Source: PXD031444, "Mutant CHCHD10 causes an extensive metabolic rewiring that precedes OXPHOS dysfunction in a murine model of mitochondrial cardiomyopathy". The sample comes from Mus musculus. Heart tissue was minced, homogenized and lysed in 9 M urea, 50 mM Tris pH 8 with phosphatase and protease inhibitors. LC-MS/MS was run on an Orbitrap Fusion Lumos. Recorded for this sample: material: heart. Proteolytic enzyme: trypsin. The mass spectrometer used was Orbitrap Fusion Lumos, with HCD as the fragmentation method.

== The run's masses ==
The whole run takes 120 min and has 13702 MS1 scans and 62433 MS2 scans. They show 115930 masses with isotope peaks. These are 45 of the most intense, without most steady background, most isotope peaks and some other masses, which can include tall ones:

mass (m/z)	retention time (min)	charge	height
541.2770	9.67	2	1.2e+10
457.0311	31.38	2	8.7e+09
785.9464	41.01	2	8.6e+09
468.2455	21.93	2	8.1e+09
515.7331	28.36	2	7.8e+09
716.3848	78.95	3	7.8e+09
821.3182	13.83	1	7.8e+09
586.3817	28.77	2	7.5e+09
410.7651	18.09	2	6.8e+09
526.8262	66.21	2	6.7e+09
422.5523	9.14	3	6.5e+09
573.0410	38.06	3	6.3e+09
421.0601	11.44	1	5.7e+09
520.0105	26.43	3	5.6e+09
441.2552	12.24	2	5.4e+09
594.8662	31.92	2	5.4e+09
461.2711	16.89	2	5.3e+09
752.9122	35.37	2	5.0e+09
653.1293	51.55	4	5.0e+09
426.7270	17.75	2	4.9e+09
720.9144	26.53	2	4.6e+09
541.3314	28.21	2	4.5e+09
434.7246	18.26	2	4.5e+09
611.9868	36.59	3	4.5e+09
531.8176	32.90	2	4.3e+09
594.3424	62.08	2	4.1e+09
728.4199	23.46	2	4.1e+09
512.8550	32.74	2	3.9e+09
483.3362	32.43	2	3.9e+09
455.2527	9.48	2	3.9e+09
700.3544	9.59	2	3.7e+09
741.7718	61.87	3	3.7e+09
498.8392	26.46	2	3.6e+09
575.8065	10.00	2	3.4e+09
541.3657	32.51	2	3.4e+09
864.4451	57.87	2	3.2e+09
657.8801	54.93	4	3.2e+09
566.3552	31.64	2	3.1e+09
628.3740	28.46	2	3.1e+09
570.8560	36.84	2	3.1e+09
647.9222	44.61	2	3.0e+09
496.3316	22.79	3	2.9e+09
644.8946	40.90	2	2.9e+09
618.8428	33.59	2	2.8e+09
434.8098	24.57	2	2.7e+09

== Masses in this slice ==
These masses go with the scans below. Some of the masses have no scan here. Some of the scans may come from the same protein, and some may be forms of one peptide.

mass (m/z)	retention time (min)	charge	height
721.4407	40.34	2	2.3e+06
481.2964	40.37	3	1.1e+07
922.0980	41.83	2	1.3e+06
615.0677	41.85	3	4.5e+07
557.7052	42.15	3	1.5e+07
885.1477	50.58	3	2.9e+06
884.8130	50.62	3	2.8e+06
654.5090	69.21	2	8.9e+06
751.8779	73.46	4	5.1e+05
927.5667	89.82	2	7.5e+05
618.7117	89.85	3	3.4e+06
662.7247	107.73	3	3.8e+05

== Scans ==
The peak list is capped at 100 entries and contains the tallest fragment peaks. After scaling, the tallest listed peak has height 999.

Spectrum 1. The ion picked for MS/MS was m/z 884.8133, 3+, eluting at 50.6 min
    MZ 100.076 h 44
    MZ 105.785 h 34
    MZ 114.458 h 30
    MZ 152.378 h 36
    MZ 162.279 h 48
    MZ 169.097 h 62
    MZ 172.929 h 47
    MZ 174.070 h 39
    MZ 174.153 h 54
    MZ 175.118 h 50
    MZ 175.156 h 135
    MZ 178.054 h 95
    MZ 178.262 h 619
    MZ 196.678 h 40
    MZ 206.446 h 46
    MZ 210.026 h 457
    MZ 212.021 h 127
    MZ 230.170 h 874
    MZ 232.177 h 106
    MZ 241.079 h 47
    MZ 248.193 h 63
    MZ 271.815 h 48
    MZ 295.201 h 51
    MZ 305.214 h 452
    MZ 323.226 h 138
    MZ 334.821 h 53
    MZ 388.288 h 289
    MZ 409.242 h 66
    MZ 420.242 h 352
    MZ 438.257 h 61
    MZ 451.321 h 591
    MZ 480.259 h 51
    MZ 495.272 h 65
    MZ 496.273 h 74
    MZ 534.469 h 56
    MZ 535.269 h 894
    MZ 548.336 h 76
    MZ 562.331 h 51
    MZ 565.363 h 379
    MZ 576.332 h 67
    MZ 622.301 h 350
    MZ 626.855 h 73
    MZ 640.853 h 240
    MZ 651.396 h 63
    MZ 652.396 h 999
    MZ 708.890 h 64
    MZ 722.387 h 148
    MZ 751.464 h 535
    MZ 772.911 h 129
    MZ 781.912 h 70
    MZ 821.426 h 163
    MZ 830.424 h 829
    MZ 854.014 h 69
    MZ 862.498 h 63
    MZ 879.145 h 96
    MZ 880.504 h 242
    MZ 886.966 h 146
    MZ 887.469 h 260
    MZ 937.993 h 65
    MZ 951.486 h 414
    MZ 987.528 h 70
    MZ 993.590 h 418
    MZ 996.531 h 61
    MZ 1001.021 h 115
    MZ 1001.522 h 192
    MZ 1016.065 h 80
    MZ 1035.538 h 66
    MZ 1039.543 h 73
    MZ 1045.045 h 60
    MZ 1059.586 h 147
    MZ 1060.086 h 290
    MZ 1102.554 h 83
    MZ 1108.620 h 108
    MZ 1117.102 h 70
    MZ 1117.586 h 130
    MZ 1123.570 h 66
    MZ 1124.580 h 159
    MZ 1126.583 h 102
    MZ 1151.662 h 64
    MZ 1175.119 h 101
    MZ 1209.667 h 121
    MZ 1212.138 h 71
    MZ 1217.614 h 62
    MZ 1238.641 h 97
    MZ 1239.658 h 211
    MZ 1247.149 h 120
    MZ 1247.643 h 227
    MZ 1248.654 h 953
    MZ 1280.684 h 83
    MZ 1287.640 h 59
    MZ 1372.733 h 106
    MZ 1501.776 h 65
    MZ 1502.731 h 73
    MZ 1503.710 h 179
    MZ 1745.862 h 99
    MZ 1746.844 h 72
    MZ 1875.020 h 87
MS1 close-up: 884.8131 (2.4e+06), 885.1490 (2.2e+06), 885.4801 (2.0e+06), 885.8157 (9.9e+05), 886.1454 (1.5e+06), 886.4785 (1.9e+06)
Sequence: (+304.21)-DDSPK(+304.21)EYTDLEVSNK(+304.21) (confidence 99%)
Peak assignments: [(451.32, "y1"), (565.36, "y2"), (652.40, "y3"), (751.46, "y4"), (880.50, "y5"), (993.59, "y6"), (1108.62, "y7"), (1209.67, "y8"), (1372.73, "y9"), (1501.78, "y10"), (1016.07, "y12^2"), (1059.59, "y13^2"), (1117.10, "y14^2"), (420.24, "b1"), (535.27, "b2"), (622.30, "b3"), (1151.66, "b5"), (576.33, "b5^2"), (640.85, "b6^2"), (722.39, "b7^2"), (772.91, "b8^2"), (830.42, "b9^2"), (886.97, "b10^2"), (951.49, "b11^2"), (1001.02, "b12^2"), (548.34, "y2-NH3"), (862.50, "y5-H2O"), (1035.54, "b13-H2O^2"), (879.15, "precursor-NH3^3"), (305.21, "tag ion"), (887.47, "b10^2 M+1"), (1001.52, "b12^2 M+1"), (1060.09, "y13^2 M+1")]

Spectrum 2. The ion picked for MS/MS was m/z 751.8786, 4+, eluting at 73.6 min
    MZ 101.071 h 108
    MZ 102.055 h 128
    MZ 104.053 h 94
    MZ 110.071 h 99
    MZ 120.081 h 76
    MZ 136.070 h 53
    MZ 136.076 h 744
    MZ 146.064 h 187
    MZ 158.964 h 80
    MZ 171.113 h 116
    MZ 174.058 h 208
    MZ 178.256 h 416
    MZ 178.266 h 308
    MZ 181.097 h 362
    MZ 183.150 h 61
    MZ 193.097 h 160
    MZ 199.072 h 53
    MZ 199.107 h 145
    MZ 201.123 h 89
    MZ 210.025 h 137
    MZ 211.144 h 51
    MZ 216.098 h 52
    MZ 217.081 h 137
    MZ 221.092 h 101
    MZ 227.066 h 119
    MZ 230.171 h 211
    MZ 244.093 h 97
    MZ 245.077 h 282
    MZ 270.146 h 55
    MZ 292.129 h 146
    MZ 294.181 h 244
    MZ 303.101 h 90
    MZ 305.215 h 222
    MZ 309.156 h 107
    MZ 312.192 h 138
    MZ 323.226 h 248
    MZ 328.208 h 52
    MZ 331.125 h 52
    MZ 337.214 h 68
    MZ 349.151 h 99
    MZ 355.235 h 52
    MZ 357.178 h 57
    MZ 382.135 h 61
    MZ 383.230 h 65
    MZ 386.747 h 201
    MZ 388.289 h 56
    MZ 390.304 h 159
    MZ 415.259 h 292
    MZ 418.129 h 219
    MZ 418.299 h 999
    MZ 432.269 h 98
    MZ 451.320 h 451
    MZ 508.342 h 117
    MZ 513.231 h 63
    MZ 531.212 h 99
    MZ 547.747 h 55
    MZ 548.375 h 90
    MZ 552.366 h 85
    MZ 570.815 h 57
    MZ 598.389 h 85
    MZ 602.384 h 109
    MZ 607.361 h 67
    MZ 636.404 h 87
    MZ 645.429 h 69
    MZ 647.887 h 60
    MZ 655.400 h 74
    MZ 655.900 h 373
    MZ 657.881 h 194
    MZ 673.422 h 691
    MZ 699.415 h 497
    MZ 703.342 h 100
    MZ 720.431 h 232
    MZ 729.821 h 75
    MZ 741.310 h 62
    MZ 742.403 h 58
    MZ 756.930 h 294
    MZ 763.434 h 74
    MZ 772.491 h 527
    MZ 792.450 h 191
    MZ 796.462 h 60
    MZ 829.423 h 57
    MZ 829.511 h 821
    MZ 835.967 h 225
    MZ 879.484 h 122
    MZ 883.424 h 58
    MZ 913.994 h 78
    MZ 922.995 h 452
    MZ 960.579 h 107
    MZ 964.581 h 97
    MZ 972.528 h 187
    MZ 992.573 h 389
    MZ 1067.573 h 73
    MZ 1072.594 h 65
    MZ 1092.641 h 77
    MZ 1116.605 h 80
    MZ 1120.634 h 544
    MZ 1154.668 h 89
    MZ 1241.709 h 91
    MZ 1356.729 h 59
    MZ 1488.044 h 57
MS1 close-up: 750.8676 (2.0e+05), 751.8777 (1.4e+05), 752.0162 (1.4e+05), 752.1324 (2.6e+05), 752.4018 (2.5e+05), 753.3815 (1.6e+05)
Sequence: (+42.01)-MEDIDQSSLVSSSADSPPRPPPAFK(+304.21) (confidence 99%)
Peak assignments: [(451.32, "y1"), (598.39, "y2"), (432.27, "y5^2"), (960.58, "y6"), (655.90, "y9^2"), (699.42, "y10^2"), (756.93, "y11^2"), (792.45, "y12^2"), (835.97, "y13^2"), (879.48, "y14^2"), (923.00, "y15^2"), (972.53, "y16^2"), (1072.59, "y18^2"), (174.06, "b1"), (303.10, "b2"), (418.13, "b3"), (531.21, "b4"), (913.99, "y15-H2O^2"), (146.06, "a1"), (331.13, "internal DQS"), (357.18, "internal IDQ"), (101.07, "imm(Q)"), (102.06, "imm(E)"), (104.05, "imm(M)"), (120.08, "imm(F)"), (305.22, "tag ion")]

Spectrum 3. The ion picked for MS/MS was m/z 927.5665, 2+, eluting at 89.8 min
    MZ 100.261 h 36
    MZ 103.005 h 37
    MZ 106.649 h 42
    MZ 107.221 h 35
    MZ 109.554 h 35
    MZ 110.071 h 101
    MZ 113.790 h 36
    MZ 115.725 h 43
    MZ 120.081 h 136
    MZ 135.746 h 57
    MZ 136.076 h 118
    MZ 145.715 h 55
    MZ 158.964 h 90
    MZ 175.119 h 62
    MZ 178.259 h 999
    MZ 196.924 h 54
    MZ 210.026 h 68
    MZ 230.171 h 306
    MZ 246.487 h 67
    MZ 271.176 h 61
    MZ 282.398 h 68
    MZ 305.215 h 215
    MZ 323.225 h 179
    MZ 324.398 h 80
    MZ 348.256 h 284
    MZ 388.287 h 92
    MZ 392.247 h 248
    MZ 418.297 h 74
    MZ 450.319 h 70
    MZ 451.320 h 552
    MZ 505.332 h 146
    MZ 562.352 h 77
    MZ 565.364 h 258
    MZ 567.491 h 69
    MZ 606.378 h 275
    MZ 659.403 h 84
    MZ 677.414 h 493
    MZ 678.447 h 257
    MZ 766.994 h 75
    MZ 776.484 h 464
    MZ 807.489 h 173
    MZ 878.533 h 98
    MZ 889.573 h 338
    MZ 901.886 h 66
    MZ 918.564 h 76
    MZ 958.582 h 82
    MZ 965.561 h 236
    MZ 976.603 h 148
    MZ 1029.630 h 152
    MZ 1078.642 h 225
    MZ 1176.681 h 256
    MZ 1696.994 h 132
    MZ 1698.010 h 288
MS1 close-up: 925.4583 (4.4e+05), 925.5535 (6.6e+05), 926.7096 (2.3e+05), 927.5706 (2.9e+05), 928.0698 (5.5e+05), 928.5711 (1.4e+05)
Sequence: (+304.21)-SLTAVLSAELNK(+304.21) (confidence 99%)
Peak assignments: [(451.32, "y1"), (565.36, "y2"), (678.45, "y3"), (807.49, "y4"), (878.53, "y5"), (965.56, "y6"), (1078.64, "y7"), (392.25, "b1"), (505.33, "b2"), (606.38, "b3"), (677.41, "b4"), (776.48, "b5"), (889.57, "b6"), (976.60, "b7"), (1176.68, "b9"), (659.40, "b4-H2O"), (958.58, "b7-H2O"), (1029.63, "b8-H2O"), (918.56, "precursor-H2O^2"), (305.22, "tag ion")]

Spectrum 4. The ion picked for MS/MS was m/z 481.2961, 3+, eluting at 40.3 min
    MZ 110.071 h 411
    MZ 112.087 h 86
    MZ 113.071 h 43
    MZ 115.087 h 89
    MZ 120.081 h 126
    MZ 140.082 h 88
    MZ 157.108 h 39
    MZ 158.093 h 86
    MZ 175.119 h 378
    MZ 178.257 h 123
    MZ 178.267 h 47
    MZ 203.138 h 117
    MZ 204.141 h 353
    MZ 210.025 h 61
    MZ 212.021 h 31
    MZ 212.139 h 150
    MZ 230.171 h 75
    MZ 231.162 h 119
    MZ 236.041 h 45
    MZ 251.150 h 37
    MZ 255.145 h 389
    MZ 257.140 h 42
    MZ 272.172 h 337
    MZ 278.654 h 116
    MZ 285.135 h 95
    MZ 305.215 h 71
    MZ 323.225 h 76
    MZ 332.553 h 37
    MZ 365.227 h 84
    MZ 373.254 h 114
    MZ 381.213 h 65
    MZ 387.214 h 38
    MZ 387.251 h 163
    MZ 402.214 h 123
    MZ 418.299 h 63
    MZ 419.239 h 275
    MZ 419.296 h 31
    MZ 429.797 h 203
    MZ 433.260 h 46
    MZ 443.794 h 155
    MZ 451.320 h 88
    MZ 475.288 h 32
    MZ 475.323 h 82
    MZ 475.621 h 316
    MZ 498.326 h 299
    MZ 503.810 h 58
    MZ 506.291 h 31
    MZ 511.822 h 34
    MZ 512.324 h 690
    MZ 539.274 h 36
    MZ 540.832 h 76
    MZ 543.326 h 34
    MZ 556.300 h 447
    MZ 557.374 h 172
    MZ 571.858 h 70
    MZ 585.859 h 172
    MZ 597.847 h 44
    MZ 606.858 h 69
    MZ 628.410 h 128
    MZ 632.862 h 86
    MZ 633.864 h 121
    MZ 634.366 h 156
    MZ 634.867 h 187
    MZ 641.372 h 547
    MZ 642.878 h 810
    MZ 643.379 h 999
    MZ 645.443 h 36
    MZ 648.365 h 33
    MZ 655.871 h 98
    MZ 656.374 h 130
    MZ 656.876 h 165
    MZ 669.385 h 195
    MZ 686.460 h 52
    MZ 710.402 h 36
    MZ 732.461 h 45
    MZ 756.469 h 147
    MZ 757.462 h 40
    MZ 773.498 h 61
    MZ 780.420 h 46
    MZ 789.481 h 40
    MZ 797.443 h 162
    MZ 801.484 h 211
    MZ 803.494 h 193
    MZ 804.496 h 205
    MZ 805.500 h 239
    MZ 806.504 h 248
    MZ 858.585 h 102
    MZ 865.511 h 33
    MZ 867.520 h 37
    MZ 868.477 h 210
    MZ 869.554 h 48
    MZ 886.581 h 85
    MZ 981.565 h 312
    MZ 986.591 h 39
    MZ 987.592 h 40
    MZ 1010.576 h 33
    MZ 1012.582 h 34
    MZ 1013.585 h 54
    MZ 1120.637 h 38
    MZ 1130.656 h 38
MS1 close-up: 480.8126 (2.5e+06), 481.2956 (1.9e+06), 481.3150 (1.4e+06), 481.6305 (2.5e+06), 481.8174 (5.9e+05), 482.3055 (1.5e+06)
Sequence: (+304.21)-RLAQIHFPR (confidence 99%)
Peak assignments: [(175.12, "y1"), (272.17, "y2"), (419.24, "y3"), (556.30, "y4"), (278.65, "y4^2"), (669.39, "y5"), (797.44, "y6"), (868.48, "y7"), (981.57, "y8"), (231.16, "b1^2"), (645.44, "b3"), (323.23, "b3^2"), (773.50, "b4"), (387.25, "b4^2"), (886.58, "b5"), (443.79, "b5^2"), (512.32, "b6^2"), (585.86, "b7^2"), (157.11, "y1-H2O"), (158.09, "y1-NH3"), (255.15, "y2-NH3"), (402.21, "y3-NH3"), (539.27, "y4-NH3"), (780.42, "y6-NH3"), (557.37, "b2-NH3"), (628.41, "b3-NH3"), (756.47, "b4-NH3"), (869.55, "b5-NH3"), (503.81, "b6-NH3^2"), (858.59, "a5"), (475.29, "precursor-H2O^3"), (475.62, "precursor-NH3^3"), (251.15, "internal IH"), (257.14, "internal HF-CO"), (285.14, "internal HF"), (110.07, "imm(H)"), (112.09, "imm(R-NH3)"), (120.08, "imm(F)"), (305.22, "tag ion")]

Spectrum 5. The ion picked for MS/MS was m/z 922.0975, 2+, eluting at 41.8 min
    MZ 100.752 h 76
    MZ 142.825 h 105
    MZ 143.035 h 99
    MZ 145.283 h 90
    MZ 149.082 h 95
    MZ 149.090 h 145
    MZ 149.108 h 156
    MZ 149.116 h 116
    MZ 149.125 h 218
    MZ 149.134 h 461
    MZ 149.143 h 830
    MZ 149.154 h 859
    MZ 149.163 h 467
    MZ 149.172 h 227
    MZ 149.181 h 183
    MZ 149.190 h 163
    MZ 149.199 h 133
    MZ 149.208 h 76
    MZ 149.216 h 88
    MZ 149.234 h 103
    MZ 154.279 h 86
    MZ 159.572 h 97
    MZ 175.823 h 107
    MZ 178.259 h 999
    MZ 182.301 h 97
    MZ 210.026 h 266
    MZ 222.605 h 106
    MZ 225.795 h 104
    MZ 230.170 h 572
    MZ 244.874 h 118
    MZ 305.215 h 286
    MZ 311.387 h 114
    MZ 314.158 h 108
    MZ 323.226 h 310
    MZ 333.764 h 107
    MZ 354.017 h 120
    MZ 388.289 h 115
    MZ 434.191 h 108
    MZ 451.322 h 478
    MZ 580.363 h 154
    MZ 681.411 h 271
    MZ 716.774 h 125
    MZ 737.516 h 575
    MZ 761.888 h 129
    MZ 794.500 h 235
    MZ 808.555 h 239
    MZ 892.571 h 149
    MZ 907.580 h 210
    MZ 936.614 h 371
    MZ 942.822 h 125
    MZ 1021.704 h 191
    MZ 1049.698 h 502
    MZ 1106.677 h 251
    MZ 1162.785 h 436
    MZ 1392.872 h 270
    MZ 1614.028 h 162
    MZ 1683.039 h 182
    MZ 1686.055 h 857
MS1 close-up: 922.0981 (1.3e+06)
Sequence: (+304.21)-K(+304.21)AQIITEK(+304.21) (confidence 99%)
Peak assignments: [(451.32, "y1"), (580.36, "y2"), (681.41, "y3"), (794.50, "y4"), (907.58, "y5"), (1106.68, "y7"), (737.52, "b1"), (808.56, "b2"), (936.61, "b3"), (1049.70, "b4"), (1162.79, "b5"), (1392.87, "b7"), (1021.70, "a4"), (305.22, "tag ion")]

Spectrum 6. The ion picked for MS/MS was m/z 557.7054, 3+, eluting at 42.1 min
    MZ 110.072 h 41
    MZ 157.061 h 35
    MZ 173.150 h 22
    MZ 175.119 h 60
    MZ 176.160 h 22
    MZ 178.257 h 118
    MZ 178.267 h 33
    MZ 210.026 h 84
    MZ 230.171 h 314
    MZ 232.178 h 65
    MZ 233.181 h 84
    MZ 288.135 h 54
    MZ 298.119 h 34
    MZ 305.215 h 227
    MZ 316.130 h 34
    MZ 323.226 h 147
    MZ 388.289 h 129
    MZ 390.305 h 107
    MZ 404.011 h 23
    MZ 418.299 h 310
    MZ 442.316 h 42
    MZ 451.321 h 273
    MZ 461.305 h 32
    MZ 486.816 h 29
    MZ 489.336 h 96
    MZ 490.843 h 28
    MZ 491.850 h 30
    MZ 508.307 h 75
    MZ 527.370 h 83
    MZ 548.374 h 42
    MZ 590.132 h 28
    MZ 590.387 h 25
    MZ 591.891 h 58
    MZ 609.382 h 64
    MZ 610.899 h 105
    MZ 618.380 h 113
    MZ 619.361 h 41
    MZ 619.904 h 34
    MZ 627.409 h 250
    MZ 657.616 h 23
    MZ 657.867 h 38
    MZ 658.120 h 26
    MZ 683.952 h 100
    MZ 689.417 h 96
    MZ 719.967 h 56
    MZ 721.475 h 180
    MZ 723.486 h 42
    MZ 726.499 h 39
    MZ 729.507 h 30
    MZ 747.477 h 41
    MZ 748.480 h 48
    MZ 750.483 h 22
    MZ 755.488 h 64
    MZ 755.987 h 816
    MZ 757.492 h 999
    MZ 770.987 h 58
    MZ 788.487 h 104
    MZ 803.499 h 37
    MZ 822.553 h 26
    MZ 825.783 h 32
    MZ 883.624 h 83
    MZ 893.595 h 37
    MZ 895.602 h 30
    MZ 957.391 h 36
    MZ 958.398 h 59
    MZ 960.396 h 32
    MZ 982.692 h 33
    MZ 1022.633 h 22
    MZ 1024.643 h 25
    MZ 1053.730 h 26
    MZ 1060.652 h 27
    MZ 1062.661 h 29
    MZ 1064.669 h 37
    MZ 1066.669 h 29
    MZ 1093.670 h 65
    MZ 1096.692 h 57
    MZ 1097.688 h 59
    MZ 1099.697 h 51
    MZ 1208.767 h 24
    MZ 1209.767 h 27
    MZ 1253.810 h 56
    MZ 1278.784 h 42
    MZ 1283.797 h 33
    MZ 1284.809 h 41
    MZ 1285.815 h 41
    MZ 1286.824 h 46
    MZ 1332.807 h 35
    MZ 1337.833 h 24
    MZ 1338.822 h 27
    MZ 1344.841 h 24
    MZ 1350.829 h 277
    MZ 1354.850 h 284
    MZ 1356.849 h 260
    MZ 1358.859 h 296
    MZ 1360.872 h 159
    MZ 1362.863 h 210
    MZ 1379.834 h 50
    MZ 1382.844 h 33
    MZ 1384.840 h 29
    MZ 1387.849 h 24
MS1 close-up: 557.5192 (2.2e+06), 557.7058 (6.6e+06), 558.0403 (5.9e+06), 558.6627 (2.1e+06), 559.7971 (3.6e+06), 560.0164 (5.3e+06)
Sequence: (+304.21)-IAEAVK(+304.21)K(+304.21) (confidence 99%)
Peak assignments: [(451.32, "y1"), (883.62, "y2"), (442.32, "y2^2"), (982.69, "y3"), (491.85, "y3^2"), (1053.73, "y4"), (527.37, "y4^2"), (591.89, "y5^2"), (1253.81, "y6"), (627.41, "y6^2"), (418.30, "b1"), (489.34, "b2"), (618.38, "b3"), (689.42, "b4"), (788.49, "b5"), (610.90, "b6^2"), (390.31, "a1"), (590.39, "a3"), (305.22, "tag ion")]

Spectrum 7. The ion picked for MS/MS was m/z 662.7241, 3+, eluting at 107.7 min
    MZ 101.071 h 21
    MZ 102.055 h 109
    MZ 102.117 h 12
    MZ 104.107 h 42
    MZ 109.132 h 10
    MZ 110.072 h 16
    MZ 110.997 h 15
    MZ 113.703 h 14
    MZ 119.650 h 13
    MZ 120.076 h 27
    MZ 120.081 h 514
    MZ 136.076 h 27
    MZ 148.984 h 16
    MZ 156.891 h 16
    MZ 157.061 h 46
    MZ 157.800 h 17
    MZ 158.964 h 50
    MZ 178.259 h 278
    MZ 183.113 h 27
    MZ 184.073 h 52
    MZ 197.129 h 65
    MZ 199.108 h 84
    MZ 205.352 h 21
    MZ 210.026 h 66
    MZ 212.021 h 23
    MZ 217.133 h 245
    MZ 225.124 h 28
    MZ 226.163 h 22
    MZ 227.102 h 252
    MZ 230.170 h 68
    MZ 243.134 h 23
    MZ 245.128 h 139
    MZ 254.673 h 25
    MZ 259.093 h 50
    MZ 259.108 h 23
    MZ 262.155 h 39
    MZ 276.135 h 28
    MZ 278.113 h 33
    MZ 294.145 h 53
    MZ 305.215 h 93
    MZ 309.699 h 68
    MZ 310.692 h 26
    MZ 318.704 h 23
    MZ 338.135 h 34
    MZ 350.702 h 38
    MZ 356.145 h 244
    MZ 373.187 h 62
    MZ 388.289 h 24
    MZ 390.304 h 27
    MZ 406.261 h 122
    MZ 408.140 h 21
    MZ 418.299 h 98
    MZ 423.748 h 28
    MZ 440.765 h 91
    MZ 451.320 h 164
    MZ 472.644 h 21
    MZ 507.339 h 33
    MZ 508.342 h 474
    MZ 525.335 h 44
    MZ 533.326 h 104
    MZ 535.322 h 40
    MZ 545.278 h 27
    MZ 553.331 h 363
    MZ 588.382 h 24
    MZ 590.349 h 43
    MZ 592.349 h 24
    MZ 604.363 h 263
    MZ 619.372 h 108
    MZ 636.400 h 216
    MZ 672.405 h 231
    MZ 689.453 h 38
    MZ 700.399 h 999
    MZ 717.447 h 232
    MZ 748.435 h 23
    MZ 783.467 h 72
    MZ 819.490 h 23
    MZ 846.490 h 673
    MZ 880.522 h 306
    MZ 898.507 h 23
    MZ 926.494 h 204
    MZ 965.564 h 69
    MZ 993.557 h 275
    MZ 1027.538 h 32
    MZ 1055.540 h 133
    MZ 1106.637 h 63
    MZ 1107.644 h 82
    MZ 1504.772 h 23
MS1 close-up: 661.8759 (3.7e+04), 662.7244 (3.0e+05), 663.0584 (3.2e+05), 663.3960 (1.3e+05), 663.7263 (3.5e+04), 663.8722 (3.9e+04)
Sequence: (+304.21)-IDALEFLPFQGK(+304.21) (confidence 99%)
Peak assignments: [(451.32, "y1"), (226.16, "y1^2"), (508.34, "y2"), (254.67, "y2^2"), (636.40, "y3"), (318.70, "y3^2"), (783.47, "y4"), (880.52, "y5"), (440.77, "y5^2"), (418.30, "b1"), (533.33, "b2"), (604.36, "b3"), (717.45, "b4"), (846.49, "b5"), (993.56, "b6"), (1106.64, "b7"), (619.37, "y3-NH3"), (390.30, "a1"), (689.45, "a4"), (965.56, "a6"), (217.13, "internal PF-CO"), (225.12, "internal LE-H2O"), (243.13, "internal LE"), (245.13, "internal PF"), (276.14, "internal FQ"), (373.19, "internal PFQ"), (101.07, "imm(Q)"), (102.06, "imm(E)"), (120.08, "imm(F)"), (305.22, "tag ion"), (1107.64, "b7 M+1")]

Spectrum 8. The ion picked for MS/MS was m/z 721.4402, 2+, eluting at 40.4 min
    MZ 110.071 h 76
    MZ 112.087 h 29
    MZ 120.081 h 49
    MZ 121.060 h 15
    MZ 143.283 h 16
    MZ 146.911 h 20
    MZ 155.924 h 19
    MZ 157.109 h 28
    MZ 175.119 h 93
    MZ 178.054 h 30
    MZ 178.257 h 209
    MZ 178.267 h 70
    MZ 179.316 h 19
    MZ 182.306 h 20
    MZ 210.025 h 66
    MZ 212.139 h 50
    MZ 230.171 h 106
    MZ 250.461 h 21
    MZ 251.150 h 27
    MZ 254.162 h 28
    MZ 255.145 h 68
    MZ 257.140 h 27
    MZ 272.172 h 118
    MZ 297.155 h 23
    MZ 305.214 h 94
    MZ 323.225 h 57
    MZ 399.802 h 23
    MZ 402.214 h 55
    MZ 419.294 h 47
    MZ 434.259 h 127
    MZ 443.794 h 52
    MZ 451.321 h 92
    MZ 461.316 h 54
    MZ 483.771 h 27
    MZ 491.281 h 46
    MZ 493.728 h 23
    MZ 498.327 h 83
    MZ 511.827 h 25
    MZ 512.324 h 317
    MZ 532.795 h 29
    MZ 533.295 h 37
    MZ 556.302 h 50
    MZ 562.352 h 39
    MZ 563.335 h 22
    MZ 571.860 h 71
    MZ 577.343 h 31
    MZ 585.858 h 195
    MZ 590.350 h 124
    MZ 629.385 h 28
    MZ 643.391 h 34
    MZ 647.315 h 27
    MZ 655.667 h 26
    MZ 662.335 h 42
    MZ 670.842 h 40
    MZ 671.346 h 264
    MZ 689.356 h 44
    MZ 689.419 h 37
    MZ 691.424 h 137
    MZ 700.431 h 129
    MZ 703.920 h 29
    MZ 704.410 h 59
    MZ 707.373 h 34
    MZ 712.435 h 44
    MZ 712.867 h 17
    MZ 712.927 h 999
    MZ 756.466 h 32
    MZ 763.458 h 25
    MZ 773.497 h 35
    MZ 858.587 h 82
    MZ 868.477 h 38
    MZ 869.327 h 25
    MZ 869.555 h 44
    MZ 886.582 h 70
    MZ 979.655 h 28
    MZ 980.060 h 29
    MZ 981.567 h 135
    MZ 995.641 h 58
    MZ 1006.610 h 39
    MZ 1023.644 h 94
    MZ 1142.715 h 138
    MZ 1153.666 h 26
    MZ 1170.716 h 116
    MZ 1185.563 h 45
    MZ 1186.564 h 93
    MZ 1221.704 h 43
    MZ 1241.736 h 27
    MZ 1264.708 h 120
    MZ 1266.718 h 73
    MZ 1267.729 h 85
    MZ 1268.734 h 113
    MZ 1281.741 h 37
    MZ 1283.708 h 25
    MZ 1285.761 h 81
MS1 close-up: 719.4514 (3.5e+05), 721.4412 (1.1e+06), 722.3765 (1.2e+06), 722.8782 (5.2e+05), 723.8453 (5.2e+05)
Same neutral mass as scan 4, in a different charge state and at about the same time. The peaks in common include that scan's b5^2, b6^2, b7^2, y1, y2, y4, y7 and y8.
Sequence: (+304.21)-RLAQIHFPR (confidence 99%)
Peak assignments: [(175.12, "y1"), (272.17, "y2"), (556.30, "y4"), (868.48, "y7"), (981.57, "y8"), (491.28, "y8^2"), (461.32, "b1"), (773.50, "b4"), (886.58, "b5"), (443.79, "b5^2"), (1023.64, "b6"), (512.32, "b6^2"), (1170.72, "b7"), (585.86, "b7^2"), (157.11, "y1-H2O"), (254.16, "y2-H2O"), (255.15, "y2-NH3"), (402.21, "y3-NH3"), (756.47, "b4-NH3"), (869.56, "b5-NH3"), (1006.61, "b6-NH3"), (577.34, "b7-NH3^2"), (858.59, "a5"), (995.64, "a6"), (1142.72, "a7"), (712.44, "precursor-H2O^2"), (712.93, "precursor-NH3^2"), (251.15, "internal IH"), (110.07, "imm(H)"), (112.09, "imm(R-NH3)"), (120.08, "imm(F)"), (305.21, "tag ion")]

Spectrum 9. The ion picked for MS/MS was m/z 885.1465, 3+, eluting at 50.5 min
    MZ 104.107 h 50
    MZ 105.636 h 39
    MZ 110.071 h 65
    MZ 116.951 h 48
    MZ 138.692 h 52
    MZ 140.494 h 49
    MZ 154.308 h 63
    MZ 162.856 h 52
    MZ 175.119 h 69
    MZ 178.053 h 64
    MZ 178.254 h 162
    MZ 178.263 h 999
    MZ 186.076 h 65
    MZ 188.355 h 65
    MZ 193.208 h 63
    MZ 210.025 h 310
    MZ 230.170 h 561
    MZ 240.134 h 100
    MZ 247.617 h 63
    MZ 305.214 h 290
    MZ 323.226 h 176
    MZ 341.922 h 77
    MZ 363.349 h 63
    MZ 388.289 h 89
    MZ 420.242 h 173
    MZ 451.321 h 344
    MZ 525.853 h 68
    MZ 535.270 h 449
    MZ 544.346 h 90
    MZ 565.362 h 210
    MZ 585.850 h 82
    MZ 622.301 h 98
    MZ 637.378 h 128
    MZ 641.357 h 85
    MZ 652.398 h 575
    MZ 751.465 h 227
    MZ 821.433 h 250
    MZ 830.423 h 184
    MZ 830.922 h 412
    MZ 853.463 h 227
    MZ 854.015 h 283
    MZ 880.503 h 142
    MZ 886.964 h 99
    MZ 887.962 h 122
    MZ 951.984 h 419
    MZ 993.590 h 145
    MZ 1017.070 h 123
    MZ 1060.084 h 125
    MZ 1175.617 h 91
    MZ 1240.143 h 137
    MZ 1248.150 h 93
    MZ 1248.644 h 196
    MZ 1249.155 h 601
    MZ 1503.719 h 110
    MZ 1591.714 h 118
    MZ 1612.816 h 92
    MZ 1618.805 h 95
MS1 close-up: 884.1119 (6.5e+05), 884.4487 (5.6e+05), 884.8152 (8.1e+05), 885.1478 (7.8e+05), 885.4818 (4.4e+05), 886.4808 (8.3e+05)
Sequence: (+304.21)-DDSPK(+304.21)EYTDLEVSNK(+304.21) selected as M+1 (confidence 99%)
Peak assignments: [(451.32, "y1"), (565.36, "y2"), (652.40, "y3"), (751.47, "y4"), (880.50, "y5"), (993.59, "y6"), (420.24, "b1"), (535.27, "b2"), (622.30, "b3"), (830.42, "b9^2"), (886.96, "b10^2"), (305.21, "tag ion"), (830.92, "b9^2 M+1")]

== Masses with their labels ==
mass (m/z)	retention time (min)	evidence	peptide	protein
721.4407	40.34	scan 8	(+304.21)-RLAQIHFPR	Serpina1a (or a close relative)
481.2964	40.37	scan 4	(+304.21)-RLAQIHFPR	Serpina1a (or a close relative)
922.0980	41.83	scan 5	(+304.21)-K(+304.21)AQIITEK(+304.21)	Rtn4
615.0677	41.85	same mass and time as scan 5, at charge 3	(+304.21)-K(+304.21)AQIITEK(+304.21)	Rtn4
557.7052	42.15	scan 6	(+304.21)-IAEAVK(+304.21)K(+304.21)	Serpina1a (or a close relative)
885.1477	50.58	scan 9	(+304.21)-DDSPK(+304.21)EYTDLEVSNK(+304.21) selected as M+1	Rtn4
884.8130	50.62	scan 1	(+304.21)-DDSPK(+304.21)EYTDLEVSNK(+304.21)	Rtn4
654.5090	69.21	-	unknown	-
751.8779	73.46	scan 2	(+42.01)-MEDIDQSSLVSSSADSPPRPPPAFK(+304.21)	Rtn4
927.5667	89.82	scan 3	(+304.21)-SLTAVLSAELNK(+304.21)	Rtn4
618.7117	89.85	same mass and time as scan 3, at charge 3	(+304.21)-SLTAVLSAELNK(+304.21)	Rtn4
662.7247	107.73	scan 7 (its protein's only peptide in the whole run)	(+304.21)-IDALEFLPFQGK(+304.21)	Trmt11 (rests on one peptide)

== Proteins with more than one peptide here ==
- Scans 1, 2, 3, 5 and 9: 4 peptides of Reticulon-4 (Rtn4, Q99P72). These scans cover residues 1-25, 480-487, 855-869 and 961-972 of its 1162 residues.
- Scans 4, 6 and 8: 2 peptides of Alpha-1-antitrypsin 1-1 (Serpina1a, P07758). These scans cover residues 187-193 and 300-308 of its 413 residues. Each could also come from a close relative.